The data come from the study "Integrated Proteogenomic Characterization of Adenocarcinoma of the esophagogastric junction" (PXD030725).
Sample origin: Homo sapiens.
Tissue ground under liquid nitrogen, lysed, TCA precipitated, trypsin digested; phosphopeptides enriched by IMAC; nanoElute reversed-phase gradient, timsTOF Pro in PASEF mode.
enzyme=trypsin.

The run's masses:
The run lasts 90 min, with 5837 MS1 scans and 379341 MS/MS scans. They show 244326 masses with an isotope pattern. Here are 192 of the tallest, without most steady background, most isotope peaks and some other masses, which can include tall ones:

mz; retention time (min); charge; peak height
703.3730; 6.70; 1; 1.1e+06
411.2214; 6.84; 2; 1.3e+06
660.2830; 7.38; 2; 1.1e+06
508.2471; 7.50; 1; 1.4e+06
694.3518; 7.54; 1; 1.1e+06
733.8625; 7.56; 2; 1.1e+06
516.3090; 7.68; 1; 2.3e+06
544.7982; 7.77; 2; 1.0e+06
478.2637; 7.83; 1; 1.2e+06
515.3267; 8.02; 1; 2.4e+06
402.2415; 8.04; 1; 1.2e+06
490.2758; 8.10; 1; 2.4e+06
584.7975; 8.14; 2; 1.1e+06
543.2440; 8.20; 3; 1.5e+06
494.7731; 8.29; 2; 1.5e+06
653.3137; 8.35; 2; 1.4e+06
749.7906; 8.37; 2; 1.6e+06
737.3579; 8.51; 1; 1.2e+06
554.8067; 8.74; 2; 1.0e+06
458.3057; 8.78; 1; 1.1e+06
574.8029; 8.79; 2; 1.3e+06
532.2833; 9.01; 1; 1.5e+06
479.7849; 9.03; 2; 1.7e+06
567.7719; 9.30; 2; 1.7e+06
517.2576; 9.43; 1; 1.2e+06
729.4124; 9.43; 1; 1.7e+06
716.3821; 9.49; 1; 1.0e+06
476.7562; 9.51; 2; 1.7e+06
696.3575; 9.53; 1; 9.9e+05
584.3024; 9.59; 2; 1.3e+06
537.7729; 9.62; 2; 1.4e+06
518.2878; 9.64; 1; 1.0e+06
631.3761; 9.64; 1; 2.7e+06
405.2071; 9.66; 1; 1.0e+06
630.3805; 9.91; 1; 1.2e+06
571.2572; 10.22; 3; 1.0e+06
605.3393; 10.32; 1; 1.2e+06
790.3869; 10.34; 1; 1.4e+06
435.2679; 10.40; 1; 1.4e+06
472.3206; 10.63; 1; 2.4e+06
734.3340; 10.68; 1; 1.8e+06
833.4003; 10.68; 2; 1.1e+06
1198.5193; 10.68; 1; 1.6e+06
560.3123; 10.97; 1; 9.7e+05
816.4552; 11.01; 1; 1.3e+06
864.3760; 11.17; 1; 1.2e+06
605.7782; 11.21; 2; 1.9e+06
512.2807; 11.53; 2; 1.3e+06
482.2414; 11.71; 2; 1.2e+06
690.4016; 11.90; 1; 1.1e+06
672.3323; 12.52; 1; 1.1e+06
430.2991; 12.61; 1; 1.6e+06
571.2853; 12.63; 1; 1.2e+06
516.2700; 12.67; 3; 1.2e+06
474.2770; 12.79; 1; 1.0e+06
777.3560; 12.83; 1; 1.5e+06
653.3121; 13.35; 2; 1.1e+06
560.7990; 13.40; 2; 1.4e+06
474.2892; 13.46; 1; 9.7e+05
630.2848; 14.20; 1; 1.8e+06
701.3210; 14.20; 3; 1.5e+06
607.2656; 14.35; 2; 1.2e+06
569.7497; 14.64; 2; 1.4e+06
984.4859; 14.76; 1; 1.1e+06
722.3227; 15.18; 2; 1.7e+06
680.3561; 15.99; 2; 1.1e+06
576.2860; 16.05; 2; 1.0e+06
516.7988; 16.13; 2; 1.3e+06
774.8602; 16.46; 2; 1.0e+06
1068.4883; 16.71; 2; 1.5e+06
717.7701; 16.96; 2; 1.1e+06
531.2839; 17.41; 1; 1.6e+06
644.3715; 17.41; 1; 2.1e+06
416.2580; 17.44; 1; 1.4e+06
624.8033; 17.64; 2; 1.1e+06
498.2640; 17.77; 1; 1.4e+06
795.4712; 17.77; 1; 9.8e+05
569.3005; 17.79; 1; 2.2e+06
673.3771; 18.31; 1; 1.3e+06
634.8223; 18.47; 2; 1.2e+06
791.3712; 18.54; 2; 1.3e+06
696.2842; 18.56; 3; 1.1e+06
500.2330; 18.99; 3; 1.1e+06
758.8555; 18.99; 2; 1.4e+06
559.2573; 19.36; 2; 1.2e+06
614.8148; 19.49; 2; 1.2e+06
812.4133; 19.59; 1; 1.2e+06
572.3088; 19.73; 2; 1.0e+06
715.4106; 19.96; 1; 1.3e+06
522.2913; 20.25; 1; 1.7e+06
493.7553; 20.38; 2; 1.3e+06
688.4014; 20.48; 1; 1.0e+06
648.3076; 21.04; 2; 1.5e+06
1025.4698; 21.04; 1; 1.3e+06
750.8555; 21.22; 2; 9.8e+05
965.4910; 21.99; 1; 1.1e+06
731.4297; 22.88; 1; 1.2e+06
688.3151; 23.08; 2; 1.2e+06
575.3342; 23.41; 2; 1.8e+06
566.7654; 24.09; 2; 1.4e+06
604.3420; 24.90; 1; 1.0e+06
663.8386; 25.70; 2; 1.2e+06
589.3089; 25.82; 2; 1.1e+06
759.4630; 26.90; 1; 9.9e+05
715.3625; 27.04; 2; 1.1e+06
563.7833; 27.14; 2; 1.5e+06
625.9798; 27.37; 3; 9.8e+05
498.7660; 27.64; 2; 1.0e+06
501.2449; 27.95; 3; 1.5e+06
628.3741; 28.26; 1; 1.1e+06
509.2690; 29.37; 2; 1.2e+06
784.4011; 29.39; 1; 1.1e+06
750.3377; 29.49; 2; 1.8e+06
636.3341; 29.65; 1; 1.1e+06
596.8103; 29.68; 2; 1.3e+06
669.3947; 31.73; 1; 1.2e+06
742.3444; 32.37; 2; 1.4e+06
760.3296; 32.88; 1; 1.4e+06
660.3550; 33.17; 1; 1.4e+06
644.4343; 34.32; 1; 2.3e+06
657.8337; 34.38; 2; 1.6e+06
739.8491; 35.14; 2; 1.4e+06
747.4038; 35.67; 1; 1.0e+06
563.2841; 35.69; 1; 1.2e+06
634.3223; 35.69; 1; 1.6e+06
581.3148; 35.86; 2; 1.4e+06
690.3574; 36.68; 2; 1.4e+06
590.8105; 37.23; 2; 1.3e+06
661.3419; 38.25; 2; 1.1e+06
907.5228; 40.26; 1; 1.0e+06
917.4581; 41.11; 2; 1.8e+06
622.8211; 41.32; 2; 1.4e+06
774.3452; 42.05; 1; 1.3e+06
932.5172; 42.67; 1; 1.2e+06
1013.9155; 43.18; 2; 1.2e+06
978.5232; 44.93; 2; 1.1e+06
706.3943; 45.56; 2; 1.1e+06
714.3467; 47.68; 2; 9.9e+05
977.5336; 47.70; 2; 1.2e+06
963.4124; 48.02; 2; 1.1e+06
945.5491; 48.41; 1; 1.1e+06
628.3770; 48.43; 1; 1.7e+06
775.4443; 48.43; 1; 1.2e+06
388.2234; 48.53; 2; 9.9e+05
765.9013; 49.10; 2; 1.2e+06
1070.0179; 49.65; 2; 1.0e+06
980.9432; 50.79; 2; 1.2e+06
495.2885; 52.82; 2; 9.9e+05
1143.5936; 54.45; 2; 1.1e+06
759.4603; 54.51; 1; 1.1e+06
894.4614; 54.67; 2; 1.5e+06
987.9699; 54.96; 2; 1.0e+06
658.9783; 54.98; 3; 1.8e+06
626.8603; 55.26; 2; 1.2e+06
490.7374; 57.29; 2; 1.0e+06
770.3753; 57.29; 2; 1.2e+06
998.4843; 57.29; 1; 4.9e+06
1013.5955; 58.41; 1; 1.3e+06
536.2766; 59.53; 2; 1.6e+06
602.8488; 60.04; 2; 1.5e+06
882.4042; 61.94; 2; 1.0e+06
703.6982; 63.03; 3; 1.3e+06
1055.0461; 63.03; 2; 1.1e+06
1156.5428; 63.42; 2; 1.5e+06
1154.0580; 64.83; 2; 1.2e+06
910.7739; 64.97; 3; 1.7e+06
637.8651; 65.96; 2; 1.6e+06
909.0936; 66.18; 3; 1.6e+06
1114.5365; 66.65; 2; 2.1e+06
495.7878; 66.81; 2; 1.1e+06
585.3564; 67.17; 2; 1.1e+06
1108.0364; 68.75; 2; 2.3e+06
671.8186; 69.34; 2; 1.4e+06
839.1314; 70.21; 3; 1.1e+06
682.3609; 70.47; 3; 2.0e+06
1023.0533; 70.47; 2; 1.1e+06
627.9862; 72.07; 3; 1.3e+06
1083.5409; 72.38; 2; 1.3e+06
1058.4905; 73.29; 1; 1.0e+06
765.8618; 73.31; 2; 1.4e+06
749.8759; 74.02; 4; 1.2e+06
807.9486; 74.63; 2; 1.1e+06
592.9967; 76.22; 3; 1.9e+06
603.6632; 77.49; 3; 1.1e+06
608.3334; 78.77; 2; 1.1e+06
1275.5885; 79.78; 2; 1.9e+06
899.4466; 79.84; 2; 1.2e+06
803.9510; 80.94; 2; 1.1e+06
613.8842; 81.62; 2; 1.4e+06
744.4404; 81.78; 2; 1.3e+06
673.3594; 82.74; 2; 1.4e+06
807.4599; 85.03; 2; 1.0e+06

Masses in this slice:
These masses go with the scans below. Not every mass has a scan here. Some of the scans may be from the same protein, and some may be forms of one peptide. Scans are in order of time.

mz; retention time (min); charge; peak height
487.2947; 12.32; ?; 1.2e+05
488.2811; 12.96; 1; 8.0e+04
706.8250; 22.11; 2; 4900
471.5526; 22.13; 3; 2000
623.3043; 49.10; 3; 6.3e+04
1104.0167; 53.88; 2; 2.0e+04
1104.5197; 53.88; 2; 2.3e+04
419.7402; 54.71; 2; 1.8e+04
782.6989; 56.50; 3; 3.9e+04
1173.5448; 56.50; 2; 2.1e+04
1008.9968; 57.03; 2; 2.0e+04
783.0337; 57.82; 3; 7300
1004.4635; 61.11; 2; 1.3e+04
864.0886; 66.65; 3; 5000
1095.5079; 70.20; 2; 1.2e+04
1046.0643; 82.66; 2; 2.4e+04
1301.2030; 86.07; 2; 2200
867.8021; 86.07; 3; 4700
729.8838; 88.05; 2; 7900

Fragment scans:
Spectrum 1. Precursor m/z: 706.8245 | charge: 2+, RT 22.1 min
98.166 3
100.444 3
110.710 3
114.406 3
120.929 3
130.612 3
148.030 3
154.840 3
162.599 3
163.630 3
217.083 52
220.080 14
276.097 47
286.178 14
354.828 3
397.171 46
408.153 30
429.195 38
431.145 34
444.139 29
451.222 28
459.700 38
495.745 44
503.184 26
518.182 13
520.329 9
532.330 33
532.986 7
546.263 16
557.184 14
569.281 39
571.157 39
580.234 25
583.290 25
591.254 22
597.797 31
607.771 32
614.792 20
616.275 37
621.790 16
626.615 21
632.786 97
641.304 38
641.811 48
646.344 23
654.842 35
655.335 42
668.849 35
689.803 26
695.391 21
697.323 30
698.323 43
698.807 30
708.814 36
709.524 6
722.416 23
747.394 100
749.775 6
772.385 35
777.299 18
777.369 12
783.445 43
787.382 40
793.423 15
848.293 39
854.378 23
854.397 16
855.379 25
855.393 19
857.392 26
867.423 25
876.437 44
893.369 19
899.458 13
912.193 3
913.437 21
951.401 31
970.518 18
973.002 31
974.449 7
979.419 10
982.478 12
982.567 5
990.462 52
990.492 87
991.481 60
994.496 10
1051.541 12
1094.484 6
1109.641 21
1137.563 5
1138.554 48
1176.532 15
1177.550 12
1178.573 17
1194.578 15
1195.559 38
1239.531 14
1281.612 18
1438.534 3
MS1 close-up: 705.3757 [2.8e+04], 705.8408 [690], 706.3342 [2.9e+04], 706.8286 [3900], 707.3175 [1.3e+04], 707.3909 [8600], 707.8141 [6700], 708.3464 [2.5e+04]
Shortlist:
1. MSGFNETDDLKR: confident
From: Plastin-3 (PLS3, P13797)
Assigned peaks:
646.344  y5
747.394  y6
876.437  y7
990.492  y8
495.745  y8 2+
1137.563  y9
569.281  y9 2+
1194.578  y10
597.797  y10 2+
1281.612  y11
641.304  y11 2+
276.097  b3
1177.550  y10-NH3
632.786  y11-NH3 2+
698.323  precursor-NH3 2+
641.811  y11 2+ isotope

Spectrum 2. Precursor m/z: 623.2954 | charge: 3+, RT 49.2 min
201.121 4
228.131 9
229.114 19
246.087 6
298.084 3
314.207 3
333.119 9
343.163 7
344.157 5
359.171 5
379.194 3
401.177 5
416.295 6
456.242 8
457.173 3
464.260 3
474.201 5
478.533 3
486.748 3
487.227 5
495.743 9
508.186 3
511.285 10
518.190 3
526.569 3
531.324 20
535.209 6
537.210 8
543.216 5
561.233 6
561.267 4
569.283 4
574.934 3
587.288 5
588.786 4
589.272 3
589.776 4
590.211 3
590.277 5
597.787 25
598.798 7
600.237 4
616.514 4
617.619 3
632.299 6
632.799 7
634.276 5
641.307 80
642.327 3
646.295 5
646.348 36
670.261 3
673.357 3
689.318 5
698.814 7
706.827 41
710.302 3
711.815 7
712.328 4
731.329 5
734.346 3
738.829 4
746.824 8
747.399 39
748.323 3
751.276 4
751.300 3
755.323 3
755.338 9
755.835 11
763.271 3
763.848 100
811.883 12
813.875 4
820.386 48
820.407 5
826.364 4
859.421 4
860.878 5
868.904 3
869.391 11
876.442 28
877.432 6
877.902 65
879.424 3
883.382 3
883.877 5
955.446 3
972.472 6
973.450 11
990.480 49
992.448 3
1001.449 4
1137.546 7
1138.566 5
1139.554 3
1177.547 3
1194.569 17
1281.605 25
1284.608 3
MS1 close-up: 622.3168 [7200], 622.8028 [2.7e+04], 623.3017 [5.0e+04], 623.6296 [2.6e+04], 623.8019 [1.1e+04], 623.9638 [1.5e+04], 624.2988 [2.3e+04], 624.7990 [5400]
Compared with scan 1, this peptide measures about 455.23 Da heavier. Shared peaks include that scan's y8, y8 2+, y9, y9 2+, y10, y10 2+, y11 and y11 2+. Moved by the same mass: scan 1's b3 to 731.329 (b7 here).
Shortlist:
1. IDINMSGFNETDDLKR: confident
From: Plastin-3 (PLS3, P13797)
Assigned peaks:
416.295  y3
531.324  y4
646.348  y5
747.399  y6
876.442  y7
990.480  y8
495.743  y8 2+
1137.546  y9
569.283  y9 2+
1194.569  y10
597.787  y10 2+
1281.605  y11
641.307  y11 2+
706.827  y12 2+
763.848  y13 2+
820.386  y14 2+
877.902  y15 2+
229.114  b2
456.242  b4
587.288  b5
731.329  b7
992.448  b9
859.421  y7-NH3
972.472  y8-H2O
973.450  y8-NH3
486.748  y8-H2O 2+
487.227  y8-NH3 2+
1177.547  y10-NH3
588.786  y10-H2O 2+
589.272  y10-NH3 2+
632.299  y11-H2O 2+
632.799  y11-NH3 2+
755.338  y13-NH3 2+
811.883  y14-NH3 2+
868.904  y15-H2O 2+
869.391  y15-NH3 2+
201.121  a2
314.207  a3
617.619  precursor-NH3 3+
333.119  internal-NMS
343.163  internal-DIN
359.171  internal-INM
474.201  internal-DINM
589.776  y10-NH3 2+ isotope
590.277  y10-NH3 2+ 2nd isotope
755.835  y13-NH3 2+ isotope

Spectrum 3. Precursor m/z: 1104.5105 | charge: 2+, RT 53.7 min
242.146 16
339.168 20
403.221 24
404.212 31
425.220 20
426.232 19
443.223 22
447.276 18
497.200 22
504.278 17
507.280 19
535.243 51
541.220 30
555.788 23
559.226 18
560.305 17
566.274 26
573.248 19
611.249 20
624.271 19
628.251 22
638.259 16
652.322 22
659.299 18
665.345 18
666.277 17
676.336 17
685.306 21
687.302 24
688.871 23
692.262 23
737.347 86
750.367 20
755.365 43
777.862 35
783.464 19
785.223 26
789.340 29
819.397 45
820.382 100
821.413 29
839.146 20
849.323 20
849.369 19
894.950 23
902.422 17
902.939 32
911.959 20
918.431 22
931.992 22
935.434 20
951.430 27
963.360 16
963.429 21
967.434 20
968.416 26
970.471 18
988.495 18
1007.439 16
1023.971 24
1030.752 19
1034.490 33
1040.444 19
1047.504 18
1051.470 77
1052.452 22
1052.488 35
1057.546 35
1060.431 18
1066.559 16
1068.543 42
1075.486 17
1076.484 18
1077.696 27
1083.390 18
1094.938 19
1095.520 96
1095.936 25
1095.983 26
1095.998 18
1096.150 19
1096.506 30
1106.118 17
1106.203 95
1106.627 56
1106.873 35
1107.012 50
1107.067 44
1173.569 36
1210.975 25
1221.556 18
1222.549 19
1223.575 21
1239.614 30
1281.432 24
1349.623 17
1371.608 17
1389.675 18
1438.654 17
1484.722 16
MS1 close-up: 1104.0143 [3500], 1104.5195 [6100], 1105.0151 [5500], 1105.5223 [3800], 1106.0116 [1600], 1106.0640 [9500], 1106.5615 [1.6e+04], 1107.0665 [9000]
Shortlist: unassigned

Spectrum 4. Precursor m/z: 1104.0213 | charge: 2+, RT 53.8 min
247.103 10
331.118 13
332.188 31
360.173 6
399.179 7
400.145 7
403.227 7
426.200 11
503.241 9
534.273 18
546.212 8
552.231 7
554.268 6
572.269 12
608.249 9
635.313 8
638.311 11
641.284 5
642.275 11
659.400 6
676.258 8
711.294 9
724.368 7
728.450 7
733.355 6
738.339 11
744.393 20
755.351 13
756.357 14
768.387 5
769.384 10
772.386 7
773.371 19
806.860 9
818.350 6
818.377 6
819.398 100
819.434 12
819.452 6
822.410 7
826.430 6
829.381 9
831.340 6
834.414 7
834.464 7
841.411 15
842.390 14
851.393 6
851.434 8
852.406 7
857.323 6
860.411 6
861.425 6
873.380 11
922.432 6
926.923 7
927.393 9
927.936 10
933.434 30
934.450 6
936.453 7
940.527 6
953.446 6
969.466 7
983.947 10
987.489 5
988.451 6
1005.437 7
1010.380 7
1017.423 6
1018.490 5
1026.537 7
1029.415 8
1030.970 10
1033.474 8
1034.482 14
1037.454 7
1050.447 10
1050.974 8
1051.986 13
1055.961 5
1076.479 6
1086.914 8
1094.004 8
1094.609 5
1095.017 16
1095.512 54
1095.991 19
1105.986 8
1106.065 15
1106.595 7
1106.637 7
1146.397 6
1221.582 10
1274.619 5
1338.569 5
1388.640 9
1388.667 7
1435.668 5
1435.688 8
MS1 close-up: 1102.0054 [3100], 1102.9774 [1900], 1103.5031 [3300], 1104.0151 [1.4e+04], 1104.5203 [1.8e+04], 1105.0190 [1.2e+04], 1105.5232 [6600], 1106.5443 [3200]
Shortlist:
1. QLNSESLSQWTNPSTMANAK: confident
From: Serpin B5 (SERPINB5, P36952)
Assigned peaks:
332.188  y3
403.227  y4
534.273  y5
635.313  y6
819.398  y8
933.434  y9
1034.482  y10
1435.668  y13
818.377  y15 2+
572.269  b5
772.386  b7
987.489  b9
1274.619  b11
1388.640  b12
1030.970  y19-H2O 2+
426.200  b4-NH3
641.284  b6-H2O
642.275  b6-NH3
755.351  b7-NH3
841.411  b8-H2O
842.390  b8-NH3
969.466  b9-H2O
1095.017  precursor-H2O 2+
1095.512  precursor-NH3 2+

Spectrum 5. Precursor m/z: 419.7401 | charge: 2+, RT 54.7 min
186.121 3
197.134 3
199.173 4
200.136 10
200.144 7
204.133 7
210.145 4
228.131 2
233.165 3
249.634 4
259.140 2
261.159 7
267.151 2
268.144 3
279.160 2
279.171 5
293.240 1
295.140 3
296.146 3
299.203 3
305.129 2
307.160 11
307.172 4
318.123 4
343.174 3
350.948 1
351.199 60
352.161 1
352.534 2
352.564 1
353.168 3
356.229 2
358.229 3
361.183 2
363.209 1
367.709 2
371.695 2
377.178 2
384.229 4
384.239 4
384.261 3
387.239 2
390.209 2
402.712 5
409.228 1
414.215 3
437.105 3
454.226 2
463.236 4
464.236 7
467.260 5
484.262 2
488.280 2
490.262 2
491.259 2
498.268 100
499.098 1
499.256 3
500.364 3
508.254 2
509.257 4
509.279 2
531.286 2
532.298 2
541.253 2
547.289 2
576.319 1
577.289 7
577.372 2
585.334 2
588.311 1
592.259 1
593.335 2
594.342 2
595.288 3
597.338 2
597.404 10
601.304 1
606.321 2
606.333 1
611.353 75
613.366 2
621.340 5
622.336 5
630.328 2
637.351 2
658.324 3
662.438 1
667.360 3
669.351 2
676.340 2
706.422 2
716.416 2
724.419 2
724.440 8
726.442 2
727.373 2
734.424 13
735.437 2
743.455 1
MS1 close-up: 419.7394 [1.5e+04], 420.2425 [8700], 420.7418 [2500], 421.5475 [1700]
Shortlist:
1. NIIFFGK: confident
From: Serpin B5 (SERPINB5, P36952)
Assigned peaks:
204.133  y2
351.199  y3
498.268  y4
249.634  y4 2+
611.353  y5
724.440  y6
228.131  b2
488.280  b4
186.121  y2-H2O
200.136  a2
233.165  internal-IF-CO
261.159  internal-IF
295.140  internal-FF
352.161  internal-FFG

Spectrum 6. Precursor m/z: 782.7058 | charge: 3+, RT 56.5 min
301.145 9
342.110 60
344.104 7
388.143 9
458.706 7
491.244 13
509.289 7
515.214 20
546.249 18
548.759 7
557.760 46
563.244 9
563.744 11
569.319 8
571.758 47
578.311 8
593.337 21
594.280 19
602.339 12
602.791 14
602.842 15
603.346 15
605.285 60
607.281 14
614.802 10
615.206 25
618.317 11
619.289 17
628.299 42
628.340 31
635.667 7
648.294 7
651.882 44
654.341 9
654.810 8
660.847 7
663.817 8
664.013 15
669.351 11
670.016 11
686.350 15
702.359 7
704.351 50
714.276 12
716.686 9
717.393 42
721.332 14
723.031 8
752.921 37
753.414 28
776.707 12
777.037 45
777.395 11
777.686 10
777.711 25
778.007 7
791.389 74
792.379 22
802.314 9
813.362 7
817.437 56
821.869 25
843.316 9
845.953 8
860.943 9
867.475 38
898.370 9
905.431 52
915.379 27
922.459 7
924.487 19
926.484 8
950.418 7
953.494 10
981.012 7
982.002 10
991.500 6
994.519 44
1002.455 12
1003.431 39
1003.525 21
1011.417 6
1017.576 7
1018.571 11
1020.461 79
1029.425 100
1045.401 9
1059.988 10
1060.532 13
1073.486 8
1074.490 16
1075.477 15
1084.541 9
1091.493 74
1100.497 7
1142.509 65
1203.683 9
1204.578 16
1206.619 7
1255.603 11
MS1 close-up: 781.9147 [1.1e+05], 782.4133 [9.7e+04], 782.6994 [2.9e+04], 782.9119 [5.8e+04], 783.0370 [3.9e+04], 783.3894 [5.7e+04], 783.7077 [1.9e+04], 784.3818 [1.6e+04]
Shortlist:
1. DLTDGHFENILADNSVNDQTK: confident
From: Serpin B5 (SERPINB5, P36952)
Assigned peaks:
491.244  y4
605.285  y5
704.351  y6
791.389  y7
905.431  y8
1020.461  y9
1091.493  y10
546.249  y10 2+
1204.578  y11
602.791  y11 2+
915.379  b8
1029.425  b9
515.214  b9 2+
1142.509  b10
571.758  b10 2+
1255.603  b11
628.299  b11 2+
663.817  b12 2+
721.332  b13 2+
821.869  b15 2+
1100.497  b20 2+
686.350  y6-H2O
1002.455  y9-H2O
1003.431  y9-NH3
1073.486  y10-H2O
594.280  y11-NH3 2+
1011.417  b9-H2O
563.244  b10-NH3 2+
619.289  b11-H2O 2+
654.810  b12-H2O 2+
813.362  b15-NH3 2+
388.143  internal-ADNS
563.744  b10-NH3 2+ isotope
Probable second peptide in the scan: LAGKPTHVNVSVVMAEVDGTC[+57.0215]Y, charge 3, m/z 783.05; its peaks: y2 342.110, y5 615.206, y6 714.276, y7 843.316, b10 1017.576, b12 1203.683

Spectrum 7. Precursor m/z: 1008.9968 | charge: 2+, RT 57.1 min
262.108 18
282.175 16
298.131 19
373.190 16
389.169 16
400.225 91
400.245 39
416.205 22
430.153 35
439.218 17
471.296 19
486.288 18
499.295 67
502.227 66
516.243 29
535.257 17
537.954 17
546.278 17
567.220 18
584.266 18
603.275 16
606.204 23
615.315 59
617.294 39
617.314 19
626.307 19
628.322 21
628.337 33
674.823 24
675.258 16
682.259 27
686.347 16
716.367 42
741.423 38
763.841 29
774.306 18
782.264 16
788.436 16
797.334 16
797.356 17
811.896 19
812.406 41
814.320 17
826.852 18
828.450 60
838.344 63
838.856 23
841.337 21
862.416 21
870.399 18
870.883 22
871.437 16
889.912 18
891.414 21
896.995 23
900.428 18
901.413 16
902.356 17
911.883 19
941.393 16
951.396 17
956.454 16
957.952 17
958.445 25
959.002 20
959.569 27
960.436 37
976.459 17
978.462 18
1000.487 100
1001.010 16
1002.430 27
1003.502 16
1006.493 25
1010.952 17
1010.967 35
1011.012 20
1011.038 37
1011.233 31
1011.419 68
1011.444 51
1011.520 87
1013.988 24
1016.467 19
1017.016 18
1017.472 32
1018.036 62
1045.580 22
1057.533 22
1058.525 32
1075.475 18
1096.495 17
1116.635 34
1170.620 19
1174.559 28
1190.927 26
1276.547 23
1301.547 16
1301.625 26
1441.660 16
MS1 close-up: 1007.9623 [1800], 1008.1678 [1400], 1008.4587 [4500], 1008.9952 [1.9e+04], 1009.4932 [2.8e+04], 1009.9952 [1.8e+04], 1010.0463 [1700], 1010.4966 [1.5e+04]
Shortlist:
1. VC[+57.0215]LEITEDGGDSIEVPGAR: fairly confident
From: Serpin B5 (SERPINB5, P36952)
Assigned peaks:
400.225  y4
499.295  y5
628.337  y6
741.423  y7
828.450  y8
1000.487  y10
1057.533  y11
373.190  b3
502.227  b4
615.315  b5
716.367  b6
960.436  b8
1017.472  b9
1276.547  b12
516.243  internal-C[+57.0215]LEI

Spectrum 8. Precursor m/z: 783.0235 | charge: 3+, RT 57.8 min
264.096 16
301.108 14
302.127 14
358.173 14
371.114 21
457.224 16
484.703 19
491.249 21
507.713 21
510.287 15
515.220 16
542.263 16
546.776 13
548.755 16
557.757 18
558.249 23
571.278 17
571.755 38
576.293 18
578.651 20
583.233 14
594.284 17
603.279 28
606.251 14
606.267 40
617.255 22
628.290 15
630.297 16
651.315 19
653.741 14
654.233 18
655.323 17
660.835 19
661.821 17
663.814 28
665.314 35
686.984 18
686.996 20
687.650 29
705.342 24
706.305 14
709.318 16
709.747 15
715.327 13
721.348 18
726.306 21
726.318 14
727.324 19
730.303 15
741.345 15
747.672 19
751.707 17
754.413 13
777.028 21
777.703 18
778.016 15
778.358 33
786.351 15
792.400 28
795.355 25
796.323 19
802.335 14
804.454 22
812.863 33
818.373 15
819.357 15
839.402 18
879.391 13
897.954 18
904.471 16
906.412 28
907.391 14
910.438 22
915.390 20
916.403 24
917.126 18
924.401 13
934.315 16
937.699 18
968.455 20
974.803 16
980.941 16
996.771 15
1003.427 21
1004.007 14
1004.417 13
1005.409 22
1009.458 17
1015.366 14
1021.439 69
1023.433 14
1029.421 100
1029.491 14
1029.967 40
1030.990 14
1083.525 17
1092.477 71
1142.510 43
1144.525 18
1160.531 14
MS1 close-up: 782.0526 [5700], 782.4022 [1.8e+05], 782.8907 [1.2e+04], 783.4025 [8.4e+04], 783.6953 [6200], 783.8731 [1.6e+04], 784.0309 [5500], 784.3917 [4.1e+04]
Compared with scan 6, this peptide measures about 0.95 Da heavier. Shared peaks include scan 6's b8, b9, b9 2+, b10, b10 2+, b11 2+, b12 2+ and y4. Moved by the same mass, divided by the ion's charge: that scan's y11 2+ to 603.279.
Shortlist:
1. DLTDGHFENILADNSVN[+0.9840]DQTK: fairly confident
2. DLTDGHFENILADNSVNDQ[+0.9840]TK: doubtful
From: Serpin B5 (SERPINB5, P36952)
Assigned peaks for the first candidate:
491.249  y4
606.267  y5
705.342  y6
906.412  y8
1021.439  y9
1092.477  y10
603.279  y11 2+
1009.458  y18 2+
786.351  b7
915.390  b8
1029.421  b9
515.220  b9 2+
1142.510  b10
571.755  b10 2+
628.290  b11 2+
663.814  b12 2+
778.358  b14 2+
1003.427  y9-H2O
1004.417  y9-NH3
594.284  y11-H2O 2+
651.315  y12-NH3 2+
812.863  b15-H2O 2+
777.028  precursor-H2O 3+

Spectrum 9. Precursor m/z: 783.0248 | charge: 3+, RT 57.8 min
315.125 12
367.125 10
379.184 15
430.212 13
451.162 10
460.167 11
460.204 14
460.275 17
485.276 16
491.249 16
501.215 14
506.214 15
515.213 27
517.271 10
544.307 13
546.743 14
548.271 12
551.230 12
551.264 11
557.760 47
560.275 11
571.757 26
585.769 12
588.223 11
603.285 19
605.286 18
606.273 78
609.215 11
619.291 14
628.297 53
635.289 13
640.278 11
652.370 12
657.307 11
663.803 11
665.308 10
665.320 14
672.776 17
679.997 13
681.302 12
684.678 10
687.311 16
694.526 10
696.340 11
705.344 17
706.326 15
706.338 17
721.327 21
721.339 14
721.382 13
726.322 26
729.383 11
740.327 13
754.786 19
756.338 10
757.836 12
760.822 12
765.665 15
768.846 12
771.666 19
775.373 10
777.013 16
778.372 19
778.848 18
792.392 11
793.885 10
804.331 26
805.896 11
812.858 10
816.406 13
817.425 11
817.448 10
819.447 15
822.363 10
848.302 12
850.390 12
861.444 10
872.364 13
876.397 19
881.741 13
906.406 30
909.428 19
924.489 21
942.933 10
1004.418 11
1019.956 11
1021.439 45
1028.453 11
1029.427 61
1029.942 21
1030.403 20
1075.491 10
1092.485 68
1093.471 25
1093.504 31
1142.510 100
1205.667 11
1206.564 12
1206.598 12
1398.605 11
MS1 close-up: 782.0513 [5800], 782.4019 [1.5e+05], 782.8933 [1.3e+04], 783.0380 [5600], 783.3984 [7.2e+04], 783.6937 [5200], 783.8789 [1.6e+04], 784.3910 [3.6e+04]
The same precursor as scan 8 and at about the same time. Recurring here: that scan's b11 2+, y4, y5, y6, y8, y9, y10 and y11 2+.
Shortlist:
1. DLTDGHFENILADNSVN[+0.9840]DQTK: leaning
2. DLTDGHFENILADN[+0.9840]SVNDQTK: doubtful
From: Serpin B5 (SERPINB5, P36952)
Assigned peaks for the first candidate:
491.249  y4
606.273  y5
705.344  y6
906.406  y8
1021.439  y9
1092.485  y10
546.743  y10 2+
603.285  y11 2+
1029.427  b9
515.213  b9 2+
1142.510  b10
571.757  b10 2+
628.297  b11 2+
721.339  b13 2+
1004.418  y9-NH3
942.933  y17-H2O 2+
506.214  b9-H2O 2+
619.291  b11-H2O 2+
812.858  b15-H2O 2+
777.013  precursor-H2O 3+
460.167  internal-N[+0.9840]DQT

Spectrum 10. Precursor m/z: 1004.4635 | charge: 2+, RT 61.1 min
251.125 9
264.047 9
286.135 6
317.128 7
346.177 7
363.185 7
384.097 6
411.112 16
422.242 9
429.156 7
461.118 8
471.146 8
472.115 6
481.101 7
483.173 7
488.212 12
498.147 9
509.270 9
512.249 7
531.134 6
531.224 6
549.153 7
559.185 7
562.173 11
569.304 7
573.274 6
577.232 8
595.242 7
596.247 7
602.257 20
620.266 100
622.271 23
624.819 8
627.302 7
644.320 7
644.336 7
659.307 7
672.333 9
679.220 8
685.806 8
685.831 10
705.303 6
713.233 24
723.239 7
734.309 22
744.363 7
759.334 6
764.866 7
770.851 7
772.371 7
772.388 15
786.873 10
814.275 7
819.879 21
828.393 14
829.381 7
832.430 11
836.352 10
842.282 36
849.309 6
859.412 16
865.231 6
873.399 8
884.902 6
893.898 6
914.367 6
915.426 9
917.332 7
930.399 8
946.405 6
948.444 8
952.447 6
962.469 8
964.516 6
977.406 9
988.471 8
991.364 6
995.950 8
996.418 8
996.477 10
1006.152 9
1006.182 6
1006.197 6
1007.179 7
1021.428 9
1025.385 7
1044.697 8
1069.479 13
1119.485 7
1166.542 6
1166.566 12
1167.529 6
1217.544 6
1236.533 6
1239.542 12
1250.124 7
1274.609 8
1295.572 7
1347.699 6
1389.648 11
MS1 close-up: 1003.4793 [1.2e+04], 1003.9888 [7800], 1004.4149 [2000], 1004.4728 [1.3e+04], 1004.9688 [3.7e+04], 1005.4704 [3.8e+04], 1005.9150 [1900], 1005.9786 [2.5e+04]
Shortlist:
1. QLNSESLSQWTNPSTMAN: doubtful
From: Serpin B5 (SERPINB5, P36952), if the peptide is right
Assigned peaks:
620.266  y6
734.309  y7
1021.428  y9
1236.533  y11
659.307  b6
772.388  b7
859.412  b8
1274.609  b11
317.128  y3-H2O
602.257  y6-H2O
995.950  precursor-NH3 2+

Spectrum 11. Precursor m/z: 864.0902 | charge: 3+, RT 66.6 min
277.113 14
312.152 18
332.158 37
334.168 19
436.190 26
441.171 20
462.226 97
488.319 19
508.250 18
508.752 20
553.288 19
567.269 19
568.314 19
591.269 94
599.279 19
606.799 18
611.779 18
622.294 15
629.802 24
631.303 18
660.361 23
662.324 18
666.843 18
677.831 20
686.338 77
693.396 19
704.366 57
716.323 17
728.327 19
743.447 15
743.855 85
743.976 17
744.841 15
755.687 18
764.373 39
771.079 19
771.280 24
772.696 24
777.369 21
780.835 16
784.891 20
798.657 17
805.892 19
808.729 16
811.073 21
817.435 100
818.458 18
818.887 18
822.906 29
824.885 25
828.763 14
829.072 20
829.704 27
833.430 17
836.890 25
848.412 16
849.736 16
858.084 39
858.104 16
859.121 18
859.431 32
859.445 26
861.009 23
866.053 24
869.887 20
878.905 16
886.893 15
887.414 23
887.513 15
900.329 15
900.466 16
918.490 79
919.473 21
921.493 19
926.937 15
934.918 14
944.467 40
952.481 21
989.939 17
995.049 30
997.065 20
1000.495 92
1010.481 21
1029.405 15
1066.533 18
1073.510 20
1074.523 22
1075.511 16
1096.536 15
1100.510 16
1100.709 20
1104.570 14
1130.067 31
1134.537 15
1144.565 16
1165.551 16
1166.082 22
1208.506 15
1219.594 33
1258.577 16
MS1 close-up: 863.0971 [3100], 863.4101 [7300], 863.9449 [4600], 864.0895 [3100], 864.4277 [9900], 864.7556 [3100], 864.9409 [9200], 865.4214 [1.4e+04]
Shortlist:
1. YPALTKPEN[+0.9840]QDIDWTLLEGETR: leaning
2. YPALTKPENQ[+0.9840]DIDWTLLEGETR: doubtful
From: Plastin-3 (PLS3, P13797)
Assigned peaks for the first candidate:
462.226  y4
591.269  y5
704.366  y6
817.435  y7
918.490  y8
1104.570  y9
1219.594  y10
666.843  y11 2+
1073.510  y18 2+
1130.067  y19 2+
1165.551  y20 2+
332.158  b3
900.466  b8
508.250  b9 2+
1258.577  b11
629.802  b11 2+
686.338  b12 2+
743.855  b13 2+
836.890  b14 2+
887.414  b15 2+
1000.495  b17 2+
677.831  b12-NH3 2+
878.905  b15-NH3 2+
858.084  precursor-H2O 3+
508.752  b9 2+ isotope

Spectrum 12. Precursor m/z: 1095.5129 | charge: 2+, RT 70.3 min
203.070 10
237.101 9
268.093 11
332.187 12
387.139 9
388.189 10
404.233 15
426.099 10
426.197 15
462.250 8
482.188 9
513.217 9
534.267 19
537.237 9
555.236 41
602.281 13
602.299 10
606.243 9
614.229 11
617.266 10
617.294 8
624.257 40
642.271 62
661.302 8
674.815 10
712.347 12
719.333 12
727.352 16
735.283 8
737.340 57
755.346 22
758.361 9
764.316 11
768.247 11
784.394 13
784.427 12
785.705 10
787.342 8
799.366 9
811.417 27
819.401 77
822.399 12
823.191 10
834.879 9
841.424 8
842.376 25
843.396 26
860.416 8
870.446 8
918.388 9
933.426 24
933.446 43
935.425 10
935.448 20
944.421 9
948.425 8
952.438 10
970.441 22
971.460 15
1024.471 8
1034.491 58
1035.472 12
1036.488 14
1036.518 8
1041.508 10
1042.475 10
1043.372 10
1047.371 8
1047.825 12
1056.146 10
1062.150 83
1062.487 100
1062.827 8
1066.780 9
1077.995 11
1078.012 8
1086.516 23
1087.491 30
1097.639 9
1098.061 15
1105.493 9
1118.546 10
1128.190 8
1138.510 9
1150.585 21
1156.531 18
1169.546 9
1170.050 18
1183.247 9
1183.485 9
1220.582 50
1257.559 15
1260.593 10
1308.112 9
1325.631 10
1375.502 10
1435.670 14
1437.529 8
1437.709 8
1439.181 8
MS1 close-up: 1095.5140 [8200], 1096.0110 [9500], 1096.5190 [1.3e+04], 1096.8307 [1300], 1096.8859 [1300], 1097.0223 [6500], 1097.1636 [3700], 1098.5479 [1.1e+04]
Relative to scan 4, this peptide measures about 17.02 Da lighter. The peaks in common include that scan's y3, y5, y8, y9, y10 and y13.
Shortlist:
1. [-17.0265]-QLNSESLSQWTNPSTMANAK: confident
From: Serpin B5 (SERPINB5, P36952)
Assigned peaks:
332.187  y3
534.267  y5
819.401  y8
933.446  y9
1034.491  y10
1220.582  y11
674.815  y12 2+
1435.670  y13
426.197  b4
555.236  b5
642.271  b6
755.346  b7
842.376  b8
970.441  b9
1156.531  b10
1257.559  b11
617.294  y6-H2O
602.281  y11-NH3 2+
537.237  b5-H2O
624.257  b6-H2O
737.340  b7-H2O
952.438  b9-H2O
1138.510  b10-H2O
1086.516  precursor-H2O 2+

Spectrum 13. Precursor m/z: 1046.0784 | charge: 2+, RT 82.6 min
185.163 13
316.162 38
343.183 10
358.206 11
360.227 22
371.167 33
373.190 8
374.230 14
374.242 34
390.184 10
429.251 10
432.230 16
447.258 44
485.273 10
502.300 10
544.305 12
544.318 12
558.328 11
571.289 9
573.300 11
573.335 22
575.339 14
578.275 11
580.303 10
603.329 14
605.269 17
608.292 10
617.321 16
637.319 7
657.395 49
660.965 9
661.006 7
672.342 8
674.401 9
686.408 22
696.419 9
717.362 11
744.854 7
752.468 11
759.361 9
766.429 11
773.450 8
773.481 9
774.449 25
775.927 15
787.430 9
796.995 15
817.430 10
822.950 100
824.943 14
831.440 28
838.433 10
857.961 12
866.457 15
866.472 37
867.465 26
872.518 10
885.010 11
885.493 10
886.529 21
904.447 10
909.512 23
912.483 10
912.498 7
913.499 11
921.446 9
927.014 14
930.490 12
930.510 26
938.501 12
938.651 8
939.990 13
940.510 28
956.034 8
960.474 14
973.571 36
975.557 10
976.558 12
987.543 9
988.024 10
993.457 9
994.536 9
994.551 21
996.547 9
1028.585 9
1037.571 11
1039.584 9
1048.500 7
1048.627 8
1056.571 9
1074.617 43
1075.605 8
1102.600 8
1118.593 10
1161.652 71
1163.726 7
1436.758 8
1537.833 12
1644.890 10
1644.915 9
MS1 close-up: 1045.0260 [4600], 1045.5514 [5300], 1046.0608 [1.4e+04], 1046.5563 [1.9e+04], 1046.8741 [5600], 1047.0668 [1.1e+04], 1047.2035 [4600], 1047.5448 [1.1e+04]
Shortlist:
1. VLFSPIC[+57.0215]LSTSLSLAQVGAK: confident
From: Serpin B5 (SERPINB5, P36952)
Assigned peaks:
374.242  y4
502.300  y5
573.335  y6
686.408  y7
773.450  y8
886.529  y9
973.571  y10
1074.617  y11
1161.652  y12
1644.890  y16
822.950  y16 2+
866.472  y17 2+
939.990  y18 2+
996.547  y19 2+
360.227  b3
447.258  b4
544.318  b5
657.395  b6
817.430  b7
930.510  b8
1118.593  b10
485.273  y5-NH3
857.961  y17-NH3 2+
987.543  y19-H2O 2+
988.024  y19-NH3 2+
429.251  b4-H2O
912.498  b8-H2O
185.163  a2
1037.571  precursor-NH3 2+
571.289  internal-PIC[+57.0215]LS
672.342  internal-PIC[+57.0215]LST

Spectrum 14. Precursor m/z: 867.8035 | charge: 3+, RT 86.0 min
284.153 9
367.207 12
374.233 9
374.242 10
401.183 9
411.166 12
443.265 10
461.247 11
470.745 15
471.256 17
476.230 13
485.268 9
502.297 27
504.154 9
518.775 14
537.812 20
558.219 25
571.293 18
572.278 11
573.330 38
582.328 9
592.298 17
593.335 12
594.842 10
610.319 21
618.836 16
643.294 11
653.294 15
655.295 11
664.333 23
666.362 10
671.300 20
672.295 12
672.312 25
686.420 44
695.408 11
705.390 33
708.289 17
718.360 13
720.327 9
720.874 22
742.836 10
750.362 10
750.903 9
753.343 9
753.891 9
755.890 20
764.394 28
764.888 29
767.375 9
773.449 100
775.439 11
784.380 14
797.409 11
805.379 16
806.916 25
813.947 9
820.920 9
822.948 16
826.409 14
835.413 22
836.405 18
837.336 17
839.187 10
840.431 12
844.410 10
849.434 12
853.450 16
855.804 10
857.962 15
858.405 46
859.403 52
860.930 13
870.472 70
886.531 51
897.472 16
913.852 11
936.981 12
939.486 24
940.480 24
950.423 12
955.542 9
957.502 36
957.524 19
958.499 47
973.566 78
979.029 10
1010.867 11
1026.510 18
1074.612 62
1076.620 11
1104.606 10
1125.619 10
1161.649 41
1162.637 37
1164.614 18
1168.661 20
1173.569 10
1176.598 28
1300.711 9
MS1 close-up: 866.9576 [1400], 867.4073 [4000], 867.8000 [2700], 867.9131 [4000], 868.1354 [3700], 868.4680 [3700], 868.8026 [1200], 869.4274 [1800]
Against scan 13, the neutral mass is about 510.25 Da heavier. Recurring here: scan 13's y6, y7, y8, y9, y10, y11, y12 and y16 2+. Shifted by that mass: scan 13's b3 to 870.472 (b8 here), b4 to 957.502 (b9 here).
Shortlist:
1. EPLGNVLFSPIC[+57.0215]LSTSLSLAQVGAK: confident
From: Serpin B5 (SERPINB5, P36952)
Assigned peaks:
374.242  y4
502.297  y5
573.330  y6
686.420  y7
773.449  y8
886.531  y9
973.566  y10
1074.612  y11
537.812  y11 2+
1161.649  y12
822.948  y16 2+
610.319  b6
870.472  b8
957.502  b9
485.268  y5-NH3
955.542  y10-H2O
813.947  y16-H2O 2+
857.962  y17-NH3 2+
592.298  b6-H2O
705.390  b7-H2O
853.450  b8-NH3
939.486  b9-H2O
940.480  b9-NH3
571.293  internal-PIC[+57.0215]LS

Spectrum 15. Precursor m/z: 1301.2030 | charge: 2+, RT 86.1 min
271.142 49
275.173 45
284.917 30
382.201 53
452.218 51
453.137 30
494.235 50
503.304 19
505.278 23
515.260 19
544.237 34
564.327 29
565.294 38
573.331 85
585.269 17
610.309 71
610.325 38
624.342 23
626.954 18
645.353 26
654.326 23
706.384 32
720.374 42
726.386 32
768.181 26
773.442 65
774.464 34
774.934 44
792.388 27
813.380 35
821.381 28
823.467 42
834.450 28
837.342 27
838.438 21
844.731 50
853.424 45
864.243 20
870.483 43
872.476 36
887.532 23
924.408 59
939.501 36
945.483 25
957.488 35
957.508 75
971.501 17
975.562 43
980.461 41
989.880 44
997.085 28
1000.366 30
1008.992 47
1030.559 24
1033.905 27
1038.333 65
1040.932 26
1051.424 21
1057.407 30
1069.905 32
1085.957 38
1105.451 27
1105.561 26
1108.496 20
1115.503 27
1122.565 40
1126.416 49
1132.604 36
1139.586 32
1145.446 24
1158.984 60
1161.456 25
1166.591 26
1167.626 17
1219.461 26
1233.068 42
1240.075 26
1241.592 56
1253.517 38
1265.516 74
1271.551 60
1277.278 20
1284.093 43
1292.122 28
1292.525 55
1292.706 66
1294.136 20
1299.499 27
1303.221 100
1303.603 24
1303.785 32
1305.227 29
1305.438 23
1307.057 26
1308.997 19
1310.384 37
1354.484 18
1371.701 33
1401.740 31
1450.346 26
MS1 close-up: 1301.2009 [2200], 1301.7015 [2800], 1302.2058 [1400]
Same neutral mass as scan 14, in a different charge state and at about the same time. The peaks in common include that scan's b6, b8, b9, y6 and y8.
Shortlist:
1. EPLGNVLFSPIC[+57.0215]LSTSLSLAQVGAK: leaning
2. PELGNVLFSPIC[+57.0215]LSTSLSLAQVGAK: doubtful
From: Serpin B5 (SERPINB5, P36952), if the peptide is right
Assigned peaks for the first candidate:
275.173  y3
573.331  y6
773.442  y8
610.325  b6
870.483  b8
957.508  b9
1167.626  b11
706.384  b7-NH3
939.501  b9-H2O
1292.706  precursor-NH3 2+

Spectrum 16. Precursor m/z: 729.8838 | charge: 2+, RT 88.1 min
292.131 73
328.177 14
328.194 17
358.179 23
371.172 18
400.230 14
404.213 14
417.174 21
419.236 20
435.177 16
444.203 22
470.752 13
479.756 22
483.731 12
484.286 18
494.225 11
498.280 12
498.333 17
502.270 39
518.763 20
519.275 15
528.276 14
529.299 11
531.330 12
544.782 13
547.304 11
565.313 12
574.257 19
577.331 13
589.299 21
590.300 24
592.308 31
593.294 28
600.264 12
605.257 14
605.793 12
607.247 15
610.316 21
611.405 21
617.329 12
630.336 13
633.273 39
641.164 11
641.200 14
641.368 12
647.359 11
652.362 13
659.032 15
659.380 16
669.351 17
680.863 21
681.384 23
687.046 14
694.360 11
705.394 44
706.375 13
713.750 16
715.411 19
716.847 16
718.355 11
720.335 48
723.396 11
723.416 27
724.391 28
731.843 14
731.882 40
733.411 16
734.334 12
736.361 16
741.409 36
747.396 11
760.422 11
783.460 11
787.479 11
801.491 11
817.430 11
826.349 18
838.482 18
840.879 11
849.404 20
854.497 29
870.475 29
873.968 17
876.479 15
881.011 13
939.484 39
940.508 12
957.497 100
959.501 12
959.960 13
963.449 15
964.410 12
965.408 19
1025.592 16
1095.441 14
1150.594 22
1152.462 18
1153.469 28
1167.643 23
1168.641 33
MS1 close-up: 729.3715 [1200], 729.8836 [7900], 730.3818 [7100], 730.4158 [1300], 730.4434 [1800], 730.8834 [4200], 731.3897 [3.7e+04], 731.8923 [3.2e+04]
Against scan 14, the neutral mass is about 1142.64 Da lighter. The peaks in common include that scan's b6, b8 and b9.
Shortlist:
1. EPLGNVLFSPIC[+57.0215]L: fairly confident
From: Serpin B5 (SERPINB5, P36952)
Assigned peaks:
292.131  y2
502.270  y4
589.299  y5
736.361  y6
610.316  b6
723.396  b7
870.475  b8
957.497  b9
1167.643  b11
718.355  y6-H2O
494.225  b5-NH3
592.308  b6-H2O
593.294  b6-NH3
705.394  b7-H2O
706.375  b7-NH3
939.484  b9-H2O
1150.594  b11-NH3
371.172  internal-PIC[+57.0215]
1168.641  b11 isotope

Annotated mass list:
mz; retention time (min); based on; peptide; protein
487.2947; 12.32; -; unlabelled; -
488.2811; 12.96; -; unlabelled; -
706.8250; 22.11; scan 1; MSGFNETDDLKR; PLS3
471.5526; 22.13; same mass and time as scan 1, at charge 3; MSGFNETDDLKR; PLS3
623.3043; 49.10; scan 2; IDINMSGFNETDDLKR; PLS3
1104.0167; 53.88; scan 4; QLNSESLSQWTNPSTMANAK; SERPINB5
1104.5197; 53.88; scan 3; unlabelled; -
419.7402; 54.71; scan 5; NIIFFGK; SERPINB5
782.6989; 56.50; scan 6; DLTDGHFENILADNSVNDQTK; SERPINB5
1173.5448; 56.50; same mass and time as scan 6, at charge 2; DLTDGHFENILADNSVNDQTK; SERPINB5
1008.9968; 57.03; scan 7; VC[+57.0215]LEITEDGGDSIEVPGAR; SERPINB5
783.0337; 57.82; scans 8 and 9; DLTDGHFENILADNSVN[+0.9840]DQTK (site uncertain); SERPINB5
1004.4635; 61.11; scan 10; QLNSESLSQWTNPSTMAN (only a guess); SERPINB5, if the peptide is right
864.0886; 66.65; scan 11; YPALTKPEN[+0.9840]QDIDWTLLEGETR (site uncertain); PLS3
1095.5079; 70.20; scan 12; [-17.0265]-QLNSESLSQWTNPSTMANAK; SERPINB5
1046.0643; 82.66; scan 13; VLFSPIC[+57.0215]LSTSLSLAQVGAK; SERPINB5
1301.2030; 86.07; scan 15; EPLGNVLFSPIC[+57.0215]LSTSLSLAQVGAK (uncertain); SERPINB5, if the peptide is right
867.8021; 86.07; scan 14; EPLGNVLFSPIC[+57.0215]LSTSLSLAQVGAK; SERPINB5
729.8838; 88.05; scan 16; EPLGNVLFSPIC[+57.0215]L; SERPINB5

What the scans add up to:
- Scans 1, 2 and 11: 3 peptides of Plastin-3 (PLS3, P13797). These scans cover residues 321-336 and 377-398 of its 630 residues.
- Scans 4, 5, 6, 7, 8, 9, 12, 13, 14 and 16: 7 peptides of Serpin B5 (SERPINB5, P36952). These scans cover residues 23-47, 138-158, 249-268, 322-340 and 365-371 of its 375 residues. Scans 10 and 15 may belong here too.